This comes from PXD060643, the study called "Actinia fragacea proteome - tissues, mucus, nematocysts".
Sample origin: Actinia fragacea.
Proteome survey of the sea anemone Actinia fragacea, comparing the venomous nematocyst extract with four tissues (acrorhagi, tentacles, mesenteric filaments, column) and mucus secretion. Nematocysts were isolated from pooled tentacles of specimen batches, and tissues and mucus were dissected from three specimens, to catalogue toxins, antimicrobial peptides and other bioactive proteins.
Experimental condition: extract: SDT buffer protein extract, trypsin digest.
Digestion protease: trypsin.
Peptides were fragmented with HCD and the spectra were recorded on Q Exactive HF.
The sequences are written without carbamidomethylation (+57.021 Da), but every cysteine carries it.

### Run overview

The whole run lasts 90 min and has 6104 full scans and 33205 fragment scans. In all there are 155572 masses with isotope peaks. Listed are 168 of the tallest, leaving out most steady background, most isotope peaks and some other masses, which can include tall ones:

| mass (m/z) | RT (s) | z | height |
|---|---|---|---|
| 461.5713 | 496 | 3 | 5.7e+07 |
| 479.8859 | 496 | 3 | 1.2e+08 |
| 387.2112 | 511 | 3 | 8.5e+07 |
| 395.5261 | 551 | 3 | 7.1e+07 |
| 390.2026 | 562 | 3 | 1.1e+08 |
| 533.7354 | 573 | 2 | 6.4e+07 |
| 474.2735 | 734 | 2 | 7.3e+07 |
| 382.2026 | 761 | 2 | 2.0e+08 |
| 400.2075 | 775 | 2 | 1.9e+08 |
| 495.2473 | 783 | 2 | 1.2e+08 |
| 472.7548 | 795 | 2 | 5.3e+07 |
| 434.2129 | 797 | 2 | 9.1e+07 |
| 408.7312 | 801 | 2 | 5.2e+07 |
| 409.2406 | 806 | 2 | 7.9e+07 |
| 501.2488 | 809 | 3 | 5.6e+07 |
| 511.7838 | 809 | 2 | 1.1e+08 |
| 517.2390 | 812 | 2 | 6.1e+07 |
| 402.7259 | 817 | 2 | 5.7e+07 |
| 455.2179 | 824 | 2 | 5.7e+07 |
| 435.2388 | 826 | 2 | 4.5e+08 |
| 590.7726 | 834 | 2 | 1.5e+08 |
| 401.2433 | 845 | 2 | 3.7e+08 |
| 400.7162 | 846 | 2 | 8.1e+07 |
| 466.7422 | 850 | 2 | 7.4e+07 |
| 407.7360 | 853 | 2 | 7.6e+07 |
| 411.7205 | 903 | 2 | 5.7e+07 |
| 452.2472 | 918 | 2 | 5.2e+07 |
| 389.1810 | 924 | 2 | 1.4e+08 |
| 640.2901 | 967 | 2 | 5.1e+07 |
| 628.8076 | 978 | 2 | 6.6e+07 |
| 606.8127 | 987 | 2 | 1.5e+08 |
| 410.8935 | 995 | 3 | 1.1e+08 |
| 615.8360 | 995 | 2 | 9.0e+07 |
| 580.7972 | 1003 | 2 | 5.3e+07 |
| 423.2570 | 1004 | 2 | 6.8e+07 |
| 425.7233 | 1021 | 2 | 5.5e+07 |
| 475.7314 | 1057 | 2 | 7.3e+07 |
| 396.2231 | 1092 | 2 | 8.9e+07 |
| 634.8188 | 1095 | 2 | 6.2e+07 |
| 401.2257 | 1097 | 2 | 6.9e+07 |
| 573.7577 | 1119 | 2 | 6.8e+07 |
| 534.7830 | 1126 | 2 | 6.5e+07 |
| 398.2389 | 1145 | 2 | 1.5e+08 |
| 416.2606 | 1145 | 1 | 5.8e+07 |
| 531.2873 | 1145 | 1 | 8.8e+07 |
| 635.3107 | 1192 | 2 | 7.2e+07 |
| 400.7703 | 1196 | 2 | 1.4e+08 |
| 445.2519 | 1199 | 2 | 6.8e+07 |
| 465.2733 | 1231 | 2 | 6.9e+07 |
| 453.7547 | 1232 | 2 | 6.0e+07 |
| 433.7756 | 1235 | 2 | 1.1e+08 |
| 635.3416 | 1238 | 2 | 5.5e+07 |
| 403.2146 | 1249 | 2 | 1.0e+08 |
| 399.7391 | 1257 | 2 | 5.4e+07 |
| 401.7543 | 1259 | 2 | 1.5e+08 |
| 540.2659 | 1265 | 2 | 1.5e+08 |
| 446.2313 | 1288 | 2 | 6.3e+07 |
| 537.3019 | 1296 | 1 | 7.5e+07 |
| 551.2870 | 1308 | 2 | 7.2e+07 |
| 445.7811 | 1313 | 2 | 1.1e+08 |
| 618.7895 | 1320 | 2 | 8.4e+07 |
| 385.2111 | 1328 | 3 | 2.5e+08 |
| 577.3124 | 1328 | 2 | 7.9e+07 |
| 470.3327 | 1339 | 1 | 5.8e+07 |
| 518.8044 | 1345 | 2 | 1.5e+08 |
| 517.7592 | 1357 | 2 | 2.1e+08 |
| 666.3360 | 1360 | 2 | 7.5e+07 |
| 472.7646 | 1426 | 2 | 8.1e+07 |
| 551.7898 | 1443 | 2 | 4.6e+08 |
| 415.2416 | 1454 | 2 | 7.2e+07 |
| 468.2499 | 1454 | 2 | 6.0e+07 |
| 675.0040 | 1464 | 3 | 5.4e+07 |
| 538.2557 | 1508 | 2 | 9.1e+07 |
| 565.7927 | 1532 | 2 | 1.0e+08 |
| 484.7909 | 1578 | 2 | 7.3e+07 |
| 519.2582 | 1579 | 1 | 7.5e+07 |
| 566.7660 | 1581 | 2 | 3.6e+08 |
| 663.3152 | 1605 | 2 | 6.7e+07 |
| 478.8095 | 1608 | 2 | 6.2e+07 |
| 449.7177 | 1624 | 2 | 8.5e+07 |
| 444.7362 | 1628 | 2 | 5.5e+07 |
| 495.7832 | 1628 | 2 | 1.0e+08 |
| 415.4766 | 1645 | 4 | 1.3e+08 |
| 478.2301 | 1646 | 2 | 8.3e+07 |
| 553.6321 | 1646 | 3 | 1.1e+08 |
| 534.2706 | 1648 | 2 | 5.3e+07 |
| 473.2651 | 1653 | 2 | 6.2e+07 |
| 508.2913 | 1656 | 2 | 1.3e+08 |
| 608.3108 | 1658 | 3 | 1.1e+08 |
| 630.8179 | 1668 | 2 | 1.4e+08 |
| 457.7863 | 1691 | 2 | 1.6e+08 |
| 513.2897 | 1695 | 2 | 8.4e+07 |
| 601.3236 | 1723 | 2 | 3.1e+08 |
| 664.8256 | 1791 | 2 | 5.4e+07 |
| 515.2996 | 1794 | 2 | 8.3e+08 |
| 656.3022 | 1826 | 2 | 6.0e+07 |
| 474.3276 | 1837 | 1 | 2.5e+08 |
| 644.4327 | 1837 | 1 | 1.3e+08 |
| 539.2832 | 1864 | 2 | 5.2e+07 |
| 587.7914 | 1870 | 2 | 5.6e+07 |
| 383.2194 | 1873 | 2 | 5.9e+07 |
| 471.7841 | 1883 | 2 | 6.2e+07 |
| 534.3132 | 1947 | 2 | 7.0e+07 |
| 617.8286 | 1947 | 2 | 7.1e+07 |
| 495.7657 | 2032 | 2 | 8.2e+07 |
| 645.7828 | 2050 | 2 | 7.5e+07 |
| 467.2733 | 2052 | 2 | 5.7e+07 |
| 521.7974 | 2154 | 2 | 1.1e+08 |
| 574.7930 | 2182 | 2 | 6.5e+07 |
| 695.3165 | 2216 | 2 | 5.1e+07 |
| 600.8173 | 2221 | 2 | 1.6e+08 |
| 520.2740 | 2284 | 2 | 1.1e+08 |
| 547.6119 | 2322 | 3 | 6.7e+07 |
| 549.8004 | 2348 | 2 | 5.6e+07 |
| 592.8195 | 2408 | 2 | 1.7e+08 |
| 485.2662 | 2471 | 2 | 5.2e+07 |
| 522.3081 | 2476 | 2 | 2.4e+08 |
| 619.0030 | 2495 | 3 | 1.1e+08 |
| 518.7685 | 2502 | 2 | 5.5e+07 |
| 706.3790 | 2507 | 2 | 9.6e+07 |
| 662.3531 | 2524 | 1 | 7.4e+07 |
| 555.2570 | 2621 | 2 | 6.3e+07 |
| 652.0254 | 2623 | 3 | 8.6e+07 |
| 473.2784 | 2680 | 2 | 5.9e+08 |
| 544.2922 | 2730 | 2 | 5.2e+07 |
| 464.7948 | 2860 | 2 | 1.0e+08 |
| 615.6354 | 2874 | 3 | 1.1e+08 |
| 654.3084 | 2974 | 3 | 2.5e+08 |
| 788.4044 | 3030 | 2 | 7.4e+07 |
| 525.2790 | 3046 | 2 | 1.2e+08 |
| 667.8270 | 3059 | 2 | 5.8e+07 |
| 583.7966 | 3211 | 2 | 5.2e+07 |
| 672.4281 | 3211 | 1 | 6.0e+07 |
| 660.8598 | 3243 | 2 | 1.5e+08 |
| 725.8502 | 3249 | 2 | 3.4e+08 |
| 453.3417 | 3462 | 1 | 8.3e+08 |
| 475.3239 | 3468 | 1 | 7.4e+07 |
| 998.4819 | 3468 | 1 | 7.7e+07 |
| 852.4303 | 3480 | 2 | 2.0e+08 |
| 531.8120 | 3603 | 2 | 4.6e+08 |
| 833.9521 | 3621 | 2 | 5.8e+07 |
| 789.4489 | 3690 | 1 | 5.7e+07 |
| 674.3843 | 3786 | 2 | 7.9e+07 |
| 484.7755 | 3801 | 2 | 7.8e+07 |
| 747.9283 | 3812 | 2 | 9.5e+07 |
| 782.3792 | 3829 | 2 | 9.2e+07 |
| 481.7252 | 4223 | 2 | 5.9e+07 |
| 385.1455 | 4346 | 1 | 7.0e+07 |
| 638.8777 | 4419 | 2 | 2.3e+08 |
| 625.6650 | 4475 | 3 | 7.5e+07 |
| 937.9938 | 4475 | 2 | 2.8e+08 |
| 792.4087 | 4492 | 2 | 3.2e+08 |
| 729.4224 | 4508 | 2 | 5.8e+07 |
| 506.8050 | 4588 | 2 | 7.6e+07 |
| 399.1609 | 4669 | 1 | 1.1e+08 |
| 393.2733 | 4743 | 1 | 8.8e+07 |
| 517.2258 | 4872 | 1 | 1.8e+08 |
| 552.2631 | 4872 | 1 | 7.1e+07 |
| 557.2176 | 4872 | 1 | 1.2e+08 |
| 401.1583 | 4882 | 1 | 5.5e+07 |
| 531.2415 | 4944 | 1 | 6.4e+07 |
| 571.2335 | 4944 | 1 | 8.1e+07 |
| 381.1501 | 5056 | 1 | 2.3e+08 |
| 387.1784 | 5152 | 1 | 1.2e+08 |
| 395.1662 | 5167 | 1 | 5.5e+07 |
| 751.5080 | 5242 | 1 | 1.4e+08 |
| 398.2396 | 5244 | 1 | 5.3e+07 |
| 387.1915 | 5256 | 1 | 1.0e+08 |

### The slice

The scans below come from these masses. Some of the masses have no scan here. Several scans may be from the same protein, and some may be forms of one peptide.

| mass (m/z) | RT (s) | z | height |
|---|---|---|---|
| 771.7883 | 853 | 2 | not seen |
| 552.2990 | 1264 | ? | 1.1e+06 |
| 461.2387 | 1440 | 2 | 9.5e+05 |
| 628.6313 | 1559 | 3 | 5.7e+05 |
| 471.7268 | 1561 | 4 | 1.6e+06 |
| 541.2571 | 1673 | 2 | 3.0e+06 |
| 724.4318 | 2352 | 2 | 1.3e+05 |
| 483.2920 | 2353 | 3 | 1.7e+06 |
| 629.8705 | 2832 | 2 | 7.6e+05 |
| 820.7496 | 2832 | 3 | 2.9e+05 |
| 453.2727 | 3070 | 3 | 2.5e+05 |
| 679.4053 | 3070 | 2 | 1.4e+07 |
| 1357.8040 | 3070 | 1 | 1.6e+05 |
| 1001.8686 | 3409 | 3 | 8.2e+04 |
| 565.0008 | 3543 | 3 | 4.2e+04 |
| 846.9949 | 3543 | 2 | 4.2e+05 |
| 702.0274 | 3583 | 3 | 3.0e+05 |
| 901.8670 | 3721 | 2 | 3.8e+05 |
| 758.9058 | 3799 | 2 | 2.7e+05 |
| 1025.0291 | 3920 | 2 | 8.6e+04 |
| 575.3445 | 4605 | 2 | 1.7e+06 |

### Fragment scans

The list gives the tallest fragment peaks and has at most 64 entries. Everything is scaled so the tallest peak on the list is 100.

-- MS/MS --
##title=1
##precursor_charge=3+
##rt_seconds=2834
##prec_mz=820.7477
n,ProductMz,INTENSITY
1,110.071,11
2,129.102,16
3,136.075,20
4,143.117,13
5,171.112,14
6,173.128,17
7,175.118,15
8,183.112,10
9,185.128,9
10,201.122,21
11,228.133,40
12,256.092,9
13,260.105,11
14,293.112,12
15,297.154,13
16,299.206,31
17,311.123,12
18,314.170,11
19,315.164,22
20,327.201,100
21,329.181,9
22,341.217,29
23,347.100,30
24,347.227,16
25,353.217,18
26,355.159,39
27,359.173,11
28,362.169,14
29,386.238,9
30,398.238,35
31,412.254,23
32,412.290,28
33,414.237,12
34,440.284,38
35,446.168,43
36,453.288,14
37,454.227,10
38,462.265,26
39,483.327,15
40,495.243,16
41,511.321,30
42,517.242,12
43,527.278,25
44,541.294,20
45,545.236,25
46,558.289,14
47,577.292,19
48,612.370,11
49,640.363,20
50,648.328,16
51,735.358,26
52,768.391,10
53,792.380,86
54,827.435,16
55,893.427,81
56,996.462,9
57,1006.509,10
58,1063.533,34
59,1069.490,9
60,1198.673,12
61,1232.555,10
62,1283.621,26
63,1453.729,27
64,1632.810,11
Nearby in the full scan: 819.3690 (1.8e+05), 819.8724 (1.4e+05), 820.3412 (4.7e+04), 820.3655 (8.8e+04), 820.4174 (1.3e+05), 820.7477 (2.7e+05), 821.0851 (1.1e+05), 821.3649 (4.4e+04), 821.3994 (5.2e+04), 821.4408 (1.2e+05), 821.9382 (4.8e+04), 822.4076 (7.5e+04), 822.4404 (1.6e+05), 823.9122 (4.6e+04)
Putative peptide: VTNVIYHPTEEIGITGSADSSIR isolated at M+1
Probability correct: 0.99
Ions assigned: 110.071 -> immonium H, 136.075 -> immonium Y, 173.128 -> a2, 175.118 -> y1, 183.112 -> b2-H2O, 201.122 -> b2, 297.154 -> b3-H2O, 315.164 -> b3, 327.201 -> internal NVI, 329.181 -> internal GITG, 386.238 -> a4, 414.237 -> b4, 462.265 -> y4, 495.243 -> y10-NH3 2+, 577.292 -> y5, 648.328 -> y6, 735.358 -> y7, 792.380 -> y8, 827.435 -> b7, 893.427 -> y9, 1006.509 -> y10, 1063.533 -> y11, 1283.621 -> b11, 1453.729 -> b13, 1632.810 -> y16

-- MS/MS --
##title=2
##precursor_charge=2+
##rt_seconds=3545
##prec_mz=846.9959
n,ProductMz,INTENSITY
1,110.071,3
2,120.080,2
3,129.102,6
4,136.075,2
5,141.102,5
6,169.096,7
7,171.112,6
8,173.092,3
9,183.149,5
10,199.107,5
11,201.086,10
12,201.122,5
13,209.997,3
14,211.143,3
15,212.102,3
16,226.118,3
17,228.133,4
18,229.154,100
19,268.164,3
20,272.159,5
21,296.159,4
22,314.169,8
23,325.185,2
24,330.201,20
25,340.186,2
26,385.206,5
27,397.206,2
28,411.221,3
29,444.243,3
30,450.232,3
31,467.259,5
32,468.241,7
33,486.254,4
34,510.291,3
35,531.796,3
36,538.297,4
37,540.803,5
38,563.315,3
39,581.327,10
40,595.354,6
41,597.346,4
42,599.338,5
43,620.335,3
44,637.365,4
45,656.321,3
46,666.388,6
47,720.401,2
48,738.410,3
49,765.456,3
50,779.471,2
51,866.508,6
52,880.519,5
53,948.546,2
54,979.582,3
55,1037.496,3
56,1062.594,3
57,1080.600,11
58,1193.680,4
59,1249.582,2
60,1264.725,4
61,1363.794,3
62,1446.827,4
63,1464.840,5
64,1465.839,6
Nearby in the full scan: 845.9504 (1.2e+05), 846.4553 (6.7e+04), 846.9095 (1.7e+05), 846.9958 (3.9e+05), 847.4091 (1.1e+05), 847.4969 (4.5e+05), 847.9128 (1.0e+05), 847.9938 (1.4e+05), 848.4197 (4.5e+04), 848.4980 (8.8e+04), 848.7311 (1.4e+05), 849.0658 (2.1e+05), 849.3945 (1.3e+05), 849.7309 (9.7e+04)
Putative peptide: EALATLKPQAGIAVTPI
Probability correct: 0.99
Ions assigned: 171.112 -> internal GI, 173.092 -> a2, 199.107 -> internal TP, 201.086 -> b2, 201.122 -> internal VT, 211.143 -> y2-H2O, 226.118 -> internal PQ, 229.154 -> y2, 272.159 -> internal AVT, 296.159 -> b3-H2O, 314.169 -> b3, 330.201 -> y3, 385.206 -> b4, 467.259 -> internal PQAGI, 468.241 -> b5-H2O, 486.254 -> b5, 531.796 -> b11-H2O 2+, 538.297 -> internal PQAGIA, 540.803 -> b11 2+, 581.327 -> b6-H2O, 597.346 -> b12 2+, 599.338 -> b6, 948.546 -> y10-H2O, 1062.594 -> b11-H2O, 1080.600 -> b11, 1193.680 -> b12, 1264.725 -> b13, 1363.794 -> b14, 1446.827 -> b15-H2O, 1464.840 -> b15, 1465.839 -> b15 M+1

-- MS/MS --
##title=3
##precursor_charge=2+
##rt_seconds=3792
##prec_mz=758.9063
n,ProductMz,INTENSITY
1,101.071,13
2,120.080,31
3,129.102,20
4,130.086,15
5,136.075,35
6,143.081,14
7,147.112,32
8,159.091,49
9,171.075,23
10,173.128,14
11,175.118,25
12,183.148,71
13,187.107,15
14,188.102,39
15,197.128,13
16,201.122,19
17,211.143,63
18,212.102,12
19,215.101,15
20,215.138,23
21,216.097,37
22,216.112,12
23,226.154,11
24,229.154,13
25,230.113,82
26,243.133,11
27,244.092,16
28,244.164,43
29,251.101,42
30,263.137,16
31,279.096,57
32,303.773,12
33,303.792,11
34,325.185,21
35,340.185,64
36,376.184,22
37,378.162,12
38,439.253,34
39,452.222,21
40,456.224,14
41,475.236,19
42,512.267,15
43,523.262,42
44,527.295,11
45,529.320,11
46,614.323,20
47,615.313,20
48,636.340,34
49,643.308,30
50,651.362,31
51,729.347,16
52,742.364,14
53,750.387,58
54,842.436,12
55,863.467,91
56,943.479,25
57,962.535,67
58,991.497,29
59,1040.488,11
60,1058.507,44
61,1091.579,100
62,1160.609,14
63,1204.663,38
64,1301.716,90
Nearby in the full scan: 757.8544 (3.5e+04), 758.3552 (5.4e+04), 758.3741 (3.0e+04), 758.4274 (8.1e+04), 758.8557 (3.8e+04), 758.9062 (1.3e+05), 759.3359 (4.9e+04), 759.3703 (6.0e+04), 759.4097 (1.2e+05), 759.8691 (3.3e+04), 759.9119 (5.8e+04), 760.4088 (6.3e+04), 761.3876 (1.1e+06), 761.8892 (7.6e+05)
Putative peptide: NTPLEVLNLAYNR
Probability correct: 0.99
Ions assigned: 136.075 -> immonium Y, 175.118 -> y1, 188.102 -> a2, 216.097 -> b2, 340.185 -> internal PLE, 439.253 -> internal PLEV, 452.222 -> y3, 523.262 -> y4, 636.340 -> y5, 651.362 -> y11 2+, 750.387 -> y6, 863.467 -> y7, 962.535 -> y8, 1091.579 -> y9, 1204.663 -> y10, 1301.716 -> y11

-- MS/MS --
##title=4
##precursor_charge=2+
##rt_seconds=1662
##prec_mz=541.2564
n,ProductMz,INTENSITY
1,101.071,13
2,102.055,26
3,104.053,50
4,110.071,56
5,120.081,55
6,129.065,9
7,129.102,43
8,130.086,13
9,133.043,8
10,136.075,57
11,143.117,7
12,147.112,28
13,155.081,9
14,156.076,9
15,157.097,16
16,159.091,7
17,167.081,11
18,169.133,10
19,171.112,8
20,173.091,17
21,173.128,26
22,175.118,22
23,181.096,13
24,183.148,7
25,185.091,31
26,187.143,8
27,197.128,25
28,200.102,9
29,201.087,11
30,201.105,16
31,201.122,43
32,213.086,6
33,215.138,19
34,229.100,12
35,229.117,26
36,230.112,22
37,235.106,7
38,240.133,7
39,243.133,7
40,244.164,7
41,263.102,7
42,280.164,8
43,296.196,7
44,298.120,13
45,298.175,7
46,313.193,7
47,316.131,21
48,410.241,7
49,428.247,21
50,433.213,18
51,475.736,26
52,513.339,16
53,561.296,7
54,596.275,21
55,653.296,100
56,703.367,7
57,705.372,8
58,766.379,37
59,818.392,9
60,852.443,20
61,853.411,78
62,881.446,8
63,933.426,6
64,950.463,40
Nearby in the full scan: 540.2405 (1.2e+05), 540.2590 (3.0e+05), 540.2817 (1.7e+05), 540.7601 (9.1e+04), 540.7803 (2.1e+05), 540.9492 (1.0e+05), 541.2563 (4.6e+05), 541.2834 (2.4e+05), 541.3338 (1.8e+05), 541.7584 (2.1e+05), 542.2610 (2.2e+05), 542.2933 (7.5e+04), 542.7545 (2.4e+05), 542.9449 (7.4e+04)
Putative peptide: MPSIGYGSNR
Probability correct: 0.99
Ions assigned: 104.053 -> immonium M, 136.075 -> immonium Y, 143.117 -> internal IG-CO, 157.097 -> internal PS-CO, 167.081 -> internal PS-H2O, 171.112 -> internal IG, 173.128 -> internal SI-CO, 175.118 -> y1, 185.091 -> internal PS, 201.105 -> a2, 201.122 -> internal SI, 229.100 -> b2, 280.164 -> internal PSI-H2O, 298.120 -> b3-H2O, 298.175 -> internal PSI, 316.131 -> b3, 433.213 -> y4, 475.736 -> y9 2+, 596.275 -> y5, 653.296 -> y6, 766.379 -> y7, 853.411 -> y8, 950.463 -> y9

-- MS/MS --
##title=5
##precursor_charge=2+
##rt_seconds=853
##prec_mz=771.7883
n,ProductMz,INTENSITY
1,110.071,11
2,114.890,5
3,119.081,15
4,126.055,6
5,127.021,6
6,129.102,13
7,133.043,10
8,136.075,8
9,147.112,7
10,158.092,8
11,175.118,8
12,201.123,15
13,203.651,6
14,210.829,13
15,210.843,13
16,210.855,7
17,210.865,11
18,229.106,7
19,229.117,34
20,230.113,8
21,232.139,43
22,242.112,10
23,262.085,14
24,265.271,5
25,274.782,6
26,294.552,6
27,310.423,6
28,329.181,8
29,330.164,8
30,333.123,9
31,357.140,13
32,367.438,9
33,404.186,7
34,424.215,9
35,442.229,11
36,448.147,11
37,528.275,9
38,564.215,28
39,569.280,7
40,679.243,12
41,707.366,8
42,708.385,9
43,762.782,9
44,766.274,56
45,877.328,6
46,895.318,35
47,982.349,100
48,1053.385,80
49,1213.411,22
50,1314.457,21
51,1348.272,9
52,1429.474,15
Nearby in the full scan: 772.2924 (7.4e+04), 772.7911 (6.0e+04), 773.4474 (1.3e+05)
Putative peptide: IDTCASESDCGDGR
Probability correct: 0.99
Ions assigned: 133.043 -> immonium C(cam), 158.092 -> y1-NH3, 175.118 -> y1, 201.123 -> a2, 229.117 -> b2, 232.139 -> y2, 262.085 -> internal TC, 330.164 -> b3, 333.123 -> internal TCA, 404.186 -> y4, 448.147 -> internal DTCA, 564.215 -> y5, 679.243 -> y6, 762.782 -> precursor-H2O 2+, 766.274 -> y7, 895.318 -> y8, 982.349 -> y9, 1053.385 -> y10, 1213.411 -> y11, 1314.457 -> y12

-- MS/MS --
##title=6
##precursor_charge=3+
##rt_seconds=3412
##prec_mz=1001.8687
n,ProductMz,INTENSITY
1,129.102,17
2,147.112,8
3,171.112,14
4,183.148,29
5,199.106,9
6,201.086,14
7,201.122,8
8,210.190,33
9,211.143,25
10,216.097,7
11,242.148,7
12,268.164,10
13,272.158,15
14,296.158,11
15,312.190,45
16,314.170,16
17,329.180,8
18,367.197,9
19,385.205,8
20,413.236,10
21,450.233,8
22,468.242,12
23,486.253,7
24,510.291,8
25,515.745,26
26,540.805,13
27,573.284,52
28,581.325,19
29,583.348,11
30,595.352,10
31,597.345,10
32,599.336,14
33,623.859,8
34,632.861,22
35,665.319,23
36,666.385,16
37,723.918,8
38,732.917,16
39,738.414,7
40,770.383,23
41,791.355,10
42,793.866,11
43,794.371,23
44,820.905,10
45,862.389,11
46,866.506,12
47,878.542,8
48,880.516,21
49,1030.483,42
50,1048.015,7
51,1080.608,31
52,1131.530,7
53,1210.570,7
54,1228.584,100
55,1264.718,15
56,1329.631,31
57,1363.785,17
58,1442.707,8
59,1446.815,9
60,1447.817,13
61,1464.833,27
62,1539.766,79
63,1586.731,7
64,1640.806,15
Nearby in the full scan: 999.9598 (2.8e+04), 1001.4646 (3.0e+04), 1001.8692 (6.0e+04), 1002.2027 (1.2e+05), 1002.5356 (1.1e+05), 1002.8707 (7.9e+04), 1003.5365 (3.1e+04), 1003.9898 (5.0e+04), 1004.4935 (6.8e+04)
Compared with scan 2, this peptide measures about 1310.61 Da heavier. Recurring here: scan 2's b5, b6, b11, b11 2+, b12 2+, b13, b14 and b15. Shifted by that mass: that scan's y2 to 1539.766 (y15 here), y3 to 1640.806 (y16 here).
Putative peptide: EALATLKPQAGIAVTPITPTPAASMPAEEK
Probability correct: 0.99
Ions assigned: 129.102 -> y1-H2O, 147.112 -> y1, 171.112 -> internal GI, 183.148 -> internal PI-CO, 199.106 -> internal TP, 201.086 -> b2, 201.122 -> internal VT, 211.143 -> internal PI, 242.148 -> internal AGI, 272.158 -> internal AVT, 296.158 -> b3-H2O, 312.190 -> internal TPI, 314.170 -> b3, 367.197 -> b4-H2O, 385.205 -> b4, 413.236 -> internal TPIT, 468.242 -> b5-H2O, 486.253 -> b5, 510.291 -> internal PITPT, 515.745 -> y10 2+, 540.805 -> b11 2+, 573.284 -> y5, 581.325 -> b6-H2O, 597.345 -> b12 2+, 599.336 -> b6, 623.859 -> b13-H2O 2+, 632.861 -> b13 2+, 665.319 -> y13 2+, 723.918 -> b15-H2O 2+, 732.917 -> b15 2+, 770.383 -> y15 2+, 791.355 -> y7, 820.905 -> y16 2+, 862.389 -> y8, 1030.483 -> y10, 1080.608 -> b11, 1131.530 -> y11, 1210.570 -> y12-H2O, 1228.584 -> y12, 1264.718 -> b13, 1329.631 -> y13, 1363.785 -> b14, 1442.707 -> y14, 1446.815 -> b15-H2O, 1447.817 -> b15-NH3, 1464.833 -> b15, 1539.766 -> y15, 1640.806 -> y16

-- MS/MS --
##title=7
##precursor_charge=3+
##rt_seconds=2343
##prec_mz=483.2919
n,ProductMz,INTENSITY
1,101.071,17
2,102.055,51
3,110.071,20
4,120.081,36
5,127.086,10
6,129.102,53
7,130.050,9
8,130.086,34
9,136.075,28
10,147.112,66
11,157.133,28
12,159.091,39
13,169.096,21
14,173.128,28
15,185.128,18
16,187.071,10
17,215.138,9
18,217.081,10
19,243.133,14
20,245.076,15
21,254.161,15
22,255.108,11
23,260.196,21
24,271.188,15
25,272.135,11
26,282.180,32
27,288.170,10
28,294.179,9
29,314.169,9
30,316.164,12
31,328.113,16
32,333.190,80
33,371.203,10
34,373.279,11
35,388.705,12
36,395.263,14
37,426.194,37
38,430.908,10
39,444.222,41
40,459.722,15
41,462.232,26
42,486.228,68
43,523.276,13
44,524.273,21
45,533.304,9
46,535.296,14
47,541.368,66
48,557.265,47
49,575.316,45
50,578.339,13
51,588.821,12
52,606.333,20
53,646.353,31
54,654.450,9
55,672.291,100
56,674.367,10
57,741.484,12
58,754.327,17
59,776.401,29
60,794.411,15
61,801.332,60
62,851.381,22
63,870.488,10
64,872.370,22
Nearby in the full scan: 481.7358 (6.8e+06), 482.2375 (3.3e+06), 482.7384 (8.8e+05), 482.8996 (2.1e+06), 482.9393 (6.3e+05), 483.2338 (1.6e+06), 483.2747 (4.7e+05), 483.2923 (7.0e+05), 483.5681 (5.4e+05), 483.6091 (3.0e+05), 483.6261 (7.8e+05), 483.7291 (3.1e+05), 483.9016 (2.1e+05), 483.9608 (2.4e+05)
Putative peptide: PRPPSATSIPAILK
Probability correct: 0.99
Ions assigned: 129.102 -> y1-H2O, 130.086 -> y1-NH3, 147.112 -> y1, 254.161 -> b2, 260.196 -> y2, 271.188 -> y5 2+, 282.180 -> internal IPA, 373.279 -> y3, 388.705 -> b8-H2O 2+, 395.263 -> internal IPAI, 535.296 -> b5, 541.368 -> y5, 578.339 -> a6, 606.333 -> b6, 654.450 -> y6, 741.484 -> y7, 776.401 -> b8-H2O, 794.411 -> b8

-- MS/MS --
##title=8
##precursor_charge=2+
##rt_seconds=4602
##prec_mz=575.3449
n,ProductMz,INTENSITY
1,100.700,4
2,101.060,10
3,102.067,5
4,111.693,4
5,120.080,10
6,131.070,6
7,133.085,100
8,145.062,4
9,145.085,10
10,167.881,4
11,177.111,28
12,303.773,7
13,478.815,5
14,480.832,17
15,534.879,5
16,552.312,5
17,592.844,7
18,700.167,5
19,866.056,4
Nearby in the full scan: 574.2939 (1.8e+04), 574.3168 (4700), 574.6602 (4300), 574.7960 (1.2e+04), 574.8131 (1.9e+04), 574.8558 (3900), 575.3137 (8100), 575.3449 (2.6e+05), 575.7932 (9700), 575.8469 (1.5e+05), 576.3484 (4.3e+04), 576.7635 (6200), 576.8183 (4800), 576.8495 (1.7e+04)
Putative peptide: not identified

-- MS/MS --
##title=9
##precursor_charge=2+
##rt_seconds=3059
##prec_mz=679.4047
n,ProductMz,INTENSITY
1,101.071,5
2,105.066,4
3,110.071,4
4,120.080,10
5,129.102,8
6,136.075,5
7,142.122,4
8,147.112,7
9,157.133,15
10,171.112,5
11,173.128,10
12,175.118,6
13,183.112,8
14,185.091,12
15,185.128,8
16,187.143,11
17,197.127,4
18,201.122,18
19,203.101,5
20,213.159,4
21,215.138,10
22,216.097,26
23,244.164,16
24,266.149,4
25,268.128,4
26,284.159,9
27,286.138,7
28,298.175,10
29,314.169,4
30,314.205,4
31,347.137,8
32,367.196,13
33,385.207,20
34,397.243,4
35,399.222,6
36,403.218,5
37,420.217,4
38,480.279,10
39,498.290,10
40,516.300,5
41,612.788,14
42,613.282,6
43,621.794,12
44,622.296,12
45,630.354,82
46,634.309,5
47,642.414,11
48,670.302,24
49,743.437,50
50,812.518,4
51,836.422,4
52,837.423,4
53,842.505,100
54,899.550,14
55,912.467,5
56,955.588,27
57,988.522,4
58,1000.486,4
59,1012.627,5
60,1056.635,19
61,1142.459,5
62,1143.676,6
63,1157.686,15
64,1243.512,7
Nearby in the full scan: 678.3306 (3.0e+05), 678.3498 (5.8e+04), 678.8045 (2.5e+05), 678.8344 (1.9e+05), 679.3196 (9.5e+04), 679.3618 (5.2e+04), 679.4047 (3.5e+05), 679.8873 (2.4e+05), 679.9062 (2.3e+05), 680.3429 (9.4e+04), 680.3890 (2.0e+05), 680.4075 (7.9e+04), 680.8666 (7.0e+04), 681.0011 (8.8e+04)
Putative peptide: VTTTIVLPISGTR
Probability correct: 0.99
Ions assigned: 173.128 -> a2, 175.118 -> y1, 183.112 -> b2-H2O, 185.091 -> internal TT-H2O, 187.143 -> internal TI-CO, 197.127 -> internal TI-H2O, 201.122 -> b2, 203.101 -> internal TT, 213.159 -> internal IV, 215.138 -> internal TI, 284.159 -> b3-H2O, 298.175 -> internal PIS, 314.205 -> internal TIV, 385.207 -> b4-H2O, 403.218 -> b4, 420.217 -> y4, 498.290 -> b5-H2O, 516.300 -> b5, 630.354 -> y6, 743.437 -> y7, 842.505 -> y8, 955.588 -> y9, 1056.635 -> y10, 1157.686 -> y11

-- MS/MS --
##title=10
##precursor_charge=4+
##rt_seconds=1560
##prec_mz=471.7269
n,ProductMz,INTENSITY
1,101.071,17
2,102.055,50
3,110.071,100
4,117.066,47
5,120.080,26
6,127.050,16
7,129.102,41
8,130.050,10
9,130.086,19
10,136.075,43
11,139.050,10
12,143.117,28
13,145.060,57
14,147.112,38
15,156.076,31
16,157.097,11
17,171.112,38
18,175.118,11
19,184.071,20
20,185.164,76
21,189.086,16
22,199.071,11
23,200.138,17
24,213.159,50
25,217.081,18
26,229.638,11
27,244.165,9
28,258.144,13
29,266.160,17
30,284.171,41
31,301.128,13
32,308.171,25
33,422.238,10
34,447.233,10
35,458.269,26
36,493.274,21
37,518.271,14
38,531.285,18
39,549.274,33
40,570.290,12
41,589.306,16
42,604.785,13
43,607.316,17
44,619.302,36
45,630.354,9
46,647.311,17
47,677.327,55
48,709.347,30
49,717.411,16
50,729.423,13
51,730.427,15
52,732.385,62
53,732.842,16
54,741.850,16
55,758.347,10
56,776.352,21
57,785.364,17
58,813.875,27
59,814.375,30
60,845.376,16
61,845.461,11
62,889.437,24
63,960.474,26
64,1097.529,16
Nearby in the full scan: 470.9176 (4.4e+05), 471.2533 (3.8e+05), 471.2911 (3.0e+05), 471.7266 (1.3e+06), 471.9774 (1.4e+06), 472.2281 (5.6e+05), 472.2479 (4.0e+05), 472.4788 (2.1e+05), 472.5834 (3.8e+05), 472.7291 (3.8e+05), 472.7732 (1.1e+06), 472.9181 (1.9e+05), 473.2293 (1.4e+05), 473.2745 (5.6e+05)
Putative peptide: IGSGSEGAQHALEEAYHK
Probability correct: 0.99
Ions assigned: 101.071 -> immonium Q, 102.055 -> immonium E, 110.071 -> immonium H, 117.066 -> internal GS-CO, 127.050 -> internal GS-H2O, 129.102 -> y1-H2O, 130.086 -> y1-NH3, 136.075 -> immonium Y, 143.117 -> a2, 145.060 -> internal GS, 147.112 -> y1, 171.112 -> b2, 189.086 -> internal SE-CO, 199.071 -> internal SE-H2O, 217.081 -> internal SE, 258.144 -> b3, 266.160 -> y2-H2O, 284.171 -> y2, 301.128 -> internal YH, 447.233 -> y3, 518.271 -> y4, 549.274 -> y9 2+, 604.785 -> y10-NH3 2+, 647.311 -> y5, 677.327 -> y12 2+, 732.842 -> y13-H2O 2+, 741.850 -> y13 2+, 758.347 -> y6-H2O, 776.352 -> y6, 785.364 -> y14 2+, 813.875 -> y15 2+, 814.375 -> y15 2+ M+1, 889.437 -> y7, 960.474 -> y8, 1097.529 -> y9

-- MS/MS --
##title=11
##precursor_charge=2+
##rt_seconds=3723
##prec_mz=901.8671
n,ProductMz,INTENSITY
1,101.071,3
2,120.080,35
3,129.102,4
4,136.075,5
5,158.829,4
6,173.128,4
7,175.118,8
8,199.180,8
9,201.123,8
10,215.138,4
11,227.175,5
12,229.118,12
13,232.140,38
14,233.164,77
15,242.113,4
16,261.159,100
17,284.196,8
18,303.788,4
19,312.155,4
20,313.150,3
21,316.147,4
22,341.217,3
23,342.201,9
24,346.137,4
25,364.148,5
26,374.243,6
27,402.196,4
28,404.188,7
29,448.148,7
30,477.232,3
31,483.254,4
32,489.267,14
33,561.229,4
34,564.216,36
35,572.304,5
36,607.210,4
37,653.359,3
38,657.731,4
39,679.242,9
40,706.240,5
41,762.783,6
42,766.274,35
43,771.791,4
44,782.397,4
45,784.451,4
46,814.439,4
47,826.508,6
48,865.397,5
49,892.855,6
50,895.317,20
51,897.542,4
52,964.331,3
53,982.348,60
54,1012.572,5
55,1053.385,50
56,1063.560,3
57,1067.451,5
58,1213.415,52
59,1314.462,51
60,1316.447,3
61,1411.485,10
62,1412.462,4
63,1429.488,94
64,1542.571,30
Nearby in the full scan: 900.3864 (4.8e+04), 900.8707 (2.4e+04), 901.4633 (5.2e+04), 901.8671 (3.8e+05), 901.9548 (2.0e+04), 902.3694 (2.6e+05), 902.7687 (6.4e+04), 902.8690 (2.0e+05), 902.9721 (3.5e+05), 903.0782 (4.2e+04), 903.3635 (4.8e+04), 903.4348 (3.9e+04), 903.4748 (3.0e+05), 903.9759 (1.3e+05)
Relative to scan 5, the neutral mass is about 260.16 Da heavier. The peaks in common include that scan's y5, y6, y7, y8, y9, y10, y11 and y12. Shifted by that mass: that scan's b2 to 489.267 (b4 here).
Putative peptide: FLIDTCASESDCGDGR
Probability correct: 0.99
Ions assigned: 120.080 -> immonium F, 175.118 -> y1, 199.180 -> internal LI-CO, 201.123 -> internal ID-CO, 227.175 -> internal LI, 229.118 -> internal ID, 232.140 -> y2, 233.164 -> a2, 261.159 -> b2, 342.201 -> internal LID, 374.243 -> b3, 404.188 -> y4, 448.148 -> internal DTCA, 489.267 -> b4, 564.216 -> y5, 572.304 -> b5-H2O, 607.210 -> y11 2+, 657.731 -> y12 2+, 679.242 -> y6, 706.240 -> y13-H2O 2+, 762.783 -> y14-H2O 2+, 766.274 -> y7, 771.791 -> y14 2+, 892.855 -> precursor-H2O 2+, 895.317 -> y8, 964.331 -> y9-H2O, 982.348 -> y9, 1053.385 -> y10, 1213.415 -> y11, 1314.462 -> y12, 1411.485 -> y13-H2O, 1412.462 -> y13-NH3, 1429.488 -> y13, 1542.571 -> y14

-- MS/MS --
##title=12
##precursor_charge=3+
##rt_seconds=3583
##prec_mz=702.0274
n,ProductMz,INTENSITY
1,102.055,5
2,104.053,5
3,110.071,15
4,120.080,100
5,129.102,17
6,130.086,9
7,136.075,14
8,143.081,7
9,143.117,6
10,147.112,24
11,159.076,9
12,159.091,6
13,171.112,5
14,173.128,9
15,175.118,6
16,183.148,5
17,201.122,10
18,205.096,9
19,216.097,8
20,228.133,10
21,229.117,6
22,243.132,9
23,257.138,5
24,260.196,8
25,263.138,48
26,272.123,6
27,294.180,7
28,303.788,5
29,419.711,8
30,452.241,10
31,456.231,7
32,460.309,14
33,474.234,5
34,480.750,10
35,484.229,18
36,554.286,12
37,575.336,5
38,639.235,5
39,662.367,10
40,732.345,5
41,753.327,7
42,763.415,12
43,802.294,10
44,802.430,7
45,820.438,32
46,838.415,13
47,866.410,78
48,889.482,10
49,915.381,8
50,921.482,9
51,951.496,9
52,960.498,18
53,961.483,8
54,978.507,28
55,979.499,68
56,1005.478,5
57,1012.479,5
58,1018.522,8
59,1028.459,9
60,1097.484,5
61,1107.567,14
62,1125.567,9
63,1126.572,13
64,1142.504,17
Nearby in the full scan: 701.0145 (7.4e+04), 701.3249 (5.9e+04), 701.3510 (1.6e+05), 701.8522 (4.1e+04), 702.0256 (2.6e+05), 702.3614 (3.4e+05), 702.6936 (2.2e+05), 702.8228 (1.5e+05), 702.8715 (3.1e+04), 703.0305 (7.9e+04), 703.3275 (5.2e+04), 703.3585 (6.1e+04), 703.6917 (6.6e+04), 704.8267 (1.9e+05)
Putative peptide: AQFHPDGLIFGTGTSDSLIK
Probability correct: 0.99
Ions assigned: 110.071 -> immonium H, 120.080 -> immonium F, 129.102 -> y1-H2O, 130.086 -> y1-NH3, 143.117 -> internal GL-CO, 147.112 -> y1, 159.076 -> internal GT, 171.112 -> internal GL, 173.128 -> internal SL-CO, 201.122 -> internal SL, 205.096 -> internal FG, 216.097 -> internal GTG, 260.196 -> y2, 452.241 -> y9-H2O 2+, 456.231 -> a4, 460.309 -> y4, 480.750 -> y10-H2O 2+, 484.229 -> b4, 554.286 -> y11-H2O 2+, 575.336 -> y5, 662.367 -> y6, 753.327 -> b7, 763.415 -> y7, 802.430 -> y8-H2O, 820.438 -> y8, 838.415 -> a8, 866.410 -> b8, 921.482 -> y9, 951.496 -> a9, 960.498 -> y10-H2O, 961.483 -> b9-H2O, 978.507 -> y10, 979.499 -> b9, 1107.567 -> y11-H2O, 1125.567 -> y11, 1126.572 -> b10

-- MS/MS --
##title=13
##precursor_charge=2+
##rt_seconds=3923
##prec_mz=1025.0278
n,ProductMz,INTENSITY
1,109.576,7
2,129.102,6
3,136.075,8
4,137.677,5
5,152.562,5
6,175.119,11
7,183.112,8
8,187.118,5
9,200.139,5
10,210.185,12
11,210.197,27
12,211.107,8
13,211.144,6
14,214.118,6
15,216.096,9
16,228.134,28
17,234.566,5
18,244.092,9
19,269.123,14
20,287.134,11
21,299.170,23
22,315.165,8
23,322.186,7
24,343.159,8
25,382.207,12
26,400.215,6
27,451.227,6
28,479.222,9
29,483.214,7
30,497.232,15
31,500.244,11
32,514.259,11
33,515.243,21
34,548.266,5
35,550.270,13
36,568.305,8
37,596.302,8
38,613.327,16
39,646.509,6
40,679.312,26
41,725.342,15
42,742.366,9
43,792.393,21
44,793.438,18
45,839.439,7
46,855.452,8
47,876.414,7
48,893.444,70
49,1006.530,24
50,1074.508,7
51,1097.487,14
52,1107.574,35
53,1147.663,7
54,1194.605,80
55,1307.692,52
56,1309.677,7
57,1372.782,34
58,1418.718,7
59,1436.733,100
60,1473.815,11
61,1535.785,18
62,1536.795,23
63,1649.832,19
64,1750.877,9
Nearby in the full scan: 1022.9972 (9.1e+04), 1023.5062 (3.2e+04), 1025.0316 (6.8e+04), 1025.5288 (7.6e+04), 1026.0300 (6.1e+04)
Putative peptide: LNATNVELSTITVE(me)NNFR
Probability correct: 0.35
Ions assigned: 175.119 -> y1, 200.139 -> a2, 211.107 -> b2-NH3, 214.118 -> internal NV, 216.096 -> internal TN, 228.134 -> b2, 269.123 -> internal NAT-H2O, 287.134 -> internal NAT, 299.170 -> b3, 315.165 -> internal TNV, 322.186 -> y2, 343.159 -> internal NVE, 382.207 -> b4-H2O, 400.215 -> b4, 497.232 -> b5-NH3, 514.259 -> b5, 550.270 -> y4, 596.302 -> b6-NH3, 613.327 -> b6, 725.342 -> b7-NH3, 742.366 -> b7, 792.393 -> y6, 855.452 -> b8, 876.414 -> y7-NH3, 893.444 -> y7, 1006.530 -> y8, 1107.574 -> y9, 1194.605 -> y10, 1307.692 -> y11, 1418.718 -> y12-H2O, 1436.733 -> y12, 1535.785 -> y13, 1536.795 -> y13 M+1, 1649.832 -> y14, 1750.877 -> y15

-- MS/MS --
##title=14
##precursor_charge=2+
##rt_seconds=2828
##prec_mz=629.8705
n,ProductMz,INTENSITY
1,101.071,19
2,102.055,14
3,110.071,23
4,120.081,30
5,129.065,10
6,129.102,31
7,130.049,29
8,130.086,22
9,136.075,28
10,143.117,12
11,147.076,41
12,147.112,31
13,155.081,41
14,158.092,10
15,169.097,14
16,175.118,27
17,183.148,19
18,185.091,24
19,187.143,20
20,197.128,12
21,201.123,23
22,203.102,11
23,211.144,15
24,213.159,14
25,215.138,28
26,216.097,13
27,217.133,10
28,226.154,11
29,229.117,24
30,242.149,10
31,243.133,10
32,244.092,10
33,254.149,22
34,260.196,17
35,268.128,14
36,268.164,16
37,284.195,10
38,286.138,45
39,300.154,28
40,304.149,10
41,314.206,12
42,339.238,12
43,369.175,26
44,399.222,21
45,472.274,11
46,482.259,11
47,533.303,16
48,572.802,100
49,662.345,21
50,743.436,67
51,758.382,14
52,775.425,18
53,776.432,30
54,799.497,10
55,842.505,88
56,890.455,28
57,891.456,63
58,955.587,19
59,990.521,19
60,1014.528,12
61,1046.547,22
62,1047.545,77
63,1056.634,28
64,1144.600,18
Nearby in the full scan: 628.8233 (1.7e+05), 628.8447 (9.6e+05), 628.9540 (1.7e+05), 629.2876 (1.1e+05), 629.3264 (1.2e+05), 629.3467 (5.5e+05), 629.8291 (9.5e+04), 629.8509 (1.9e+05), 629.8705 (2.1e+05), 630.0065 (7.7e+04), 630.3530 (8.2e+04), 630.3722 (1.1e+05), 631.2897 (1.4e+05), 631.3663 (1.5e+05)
Relative to scan 9, the neutral mass is about 99.07 Da lighter. The peaks in common include scan 9's y1, y7, y8, y9 and y10. Shifted by that mass: scan 9's b4 to 304.149 (b3 here).
Putative peptide: TTTIVLPISGTR
Probability correct: 0.99
Ions assigned: 158.092 -> y1-NH3, 175.118 -> y1, 185.091 -> b2-H2O, 203.102 -> b2, 286.138 -> b3-H2O, 304.149 -> b3, 314.206 -> internal TIV, 399.222 -> b4-H2O, 533.303 -> y5, 743.436 -> y7, 842.505 -> y8, 955.587 -> y9, 1056.634 -> y10

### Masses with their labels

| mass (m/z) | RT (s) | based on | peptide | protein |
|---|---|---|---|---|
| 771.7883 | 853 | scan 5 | IDTCASESDCGDGR | Uncharacterized protein LOC116303314 (A0A6P8IP87) |
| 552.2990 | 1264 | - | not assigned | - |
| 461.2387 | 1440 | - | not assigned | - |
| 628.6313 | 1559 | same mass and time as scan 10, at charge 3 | IGSGSEGAQHALEEAYHK | Proteasome subunit alpha type (A0A6P8IZM9) |
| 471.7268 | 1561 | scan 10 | IGSGSEGAQHALEEAYHK | Proteasome subunit alpha type (A0A6P8IZM9) |
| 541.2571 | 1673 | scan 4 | MPSIGYGSNR | 60S ribosomal protein L32 (A0A6P8HXZ4) |
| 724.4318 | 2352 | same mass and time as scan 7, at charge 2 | PRPPSATSIPAILK | Pre-mRNA-processing factor 19 (A0A6P8JCD1) |
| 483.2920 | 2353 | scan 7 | PRPPSATSIPAILK | Pre-mRNA-processing factor 19 (A0A6P8JCD1) |
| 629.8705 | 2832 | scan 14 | TTTIVLPISGTR | Uncharacterized protein LOC116303314 (A0A6P8IP87) |
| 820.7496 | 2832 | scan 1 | VTNVIYHPTEEIGITGSADSSIR isolated at M+1 | Pre-mRNA-processing factor 19 (A0A6P8JCD1) |
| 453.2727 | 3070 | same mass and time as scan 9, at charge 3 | VTTTIVLPISGTR | Uncharacterized protein LOC116303314 (A0A6P8IP87) |
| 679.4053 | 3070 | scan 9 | VTTTIVLPISGTR | Uncharacterized protein LOC116303314 (A0A6P8IP87) |
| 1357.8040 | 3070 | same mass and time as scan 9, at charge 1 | VTTTIVLPISGTR | Uncharacterized protein LOC116303314 (A0A6P8IP87) |
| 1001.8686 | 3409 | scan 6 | EALATLKPQAGIAVTPITPTPAASMPAEEK | Pre-mRNA-processing factor 19 (A0A6P8JCD1) |
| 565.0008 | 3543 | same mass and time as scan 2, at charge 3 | EALATLKPQAGIAVTPI | Pre-mRNA-processing factor 19 (A0A6P8JCD1) |
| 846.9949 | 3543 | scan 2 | EALATLKPQAGIAVTPI | Pre-mRNA-processing factor 19 (A0A6P8JCD1) |
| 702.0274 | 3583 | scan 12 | AQFHPDGLIFGTGTSDSLIK | Pre-mRNA-processing factor 19 (A0A6P8JCD1) |
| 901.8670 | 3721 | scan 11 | FLIDTCASESDCGDGR | Uncharacterized protein LOC116303314 (A0A6P8IP87) |
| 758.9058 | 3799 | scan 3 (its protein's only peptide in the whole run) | NTPLEVLNLAYNR | Leucine-rich repeat-containing protein 34-like (A0A6P8I0Y5) (rests on one peptide) |
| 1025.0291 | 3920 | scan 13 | LNATNVELSTITVE(me)NNFR (only a guess) | Proteasome subunit alpha type (A0A6P8IZM9), if the peptide is right |
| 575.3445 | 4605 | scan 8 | not assigned | - |

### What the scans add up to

- Scans 1, 2, 6, 7 and 12: 5 peptides of Pre-mRNA-processing factor 19 (LOC116308026, A0A6P8JCD1, Actinia tenebrosa). These scans cover residues 168-181, 234-263, 376-398 and 466-485 of its 614 residues.
- Scans 5, 9, 11 and 14: 4 peptides of Uncharacterized protein LOC116303314 (LOC116303314, A0A6P8IP87, Actinia tenebrosa). These scans cover residues 118-133 and 169-181 of its 192 residues.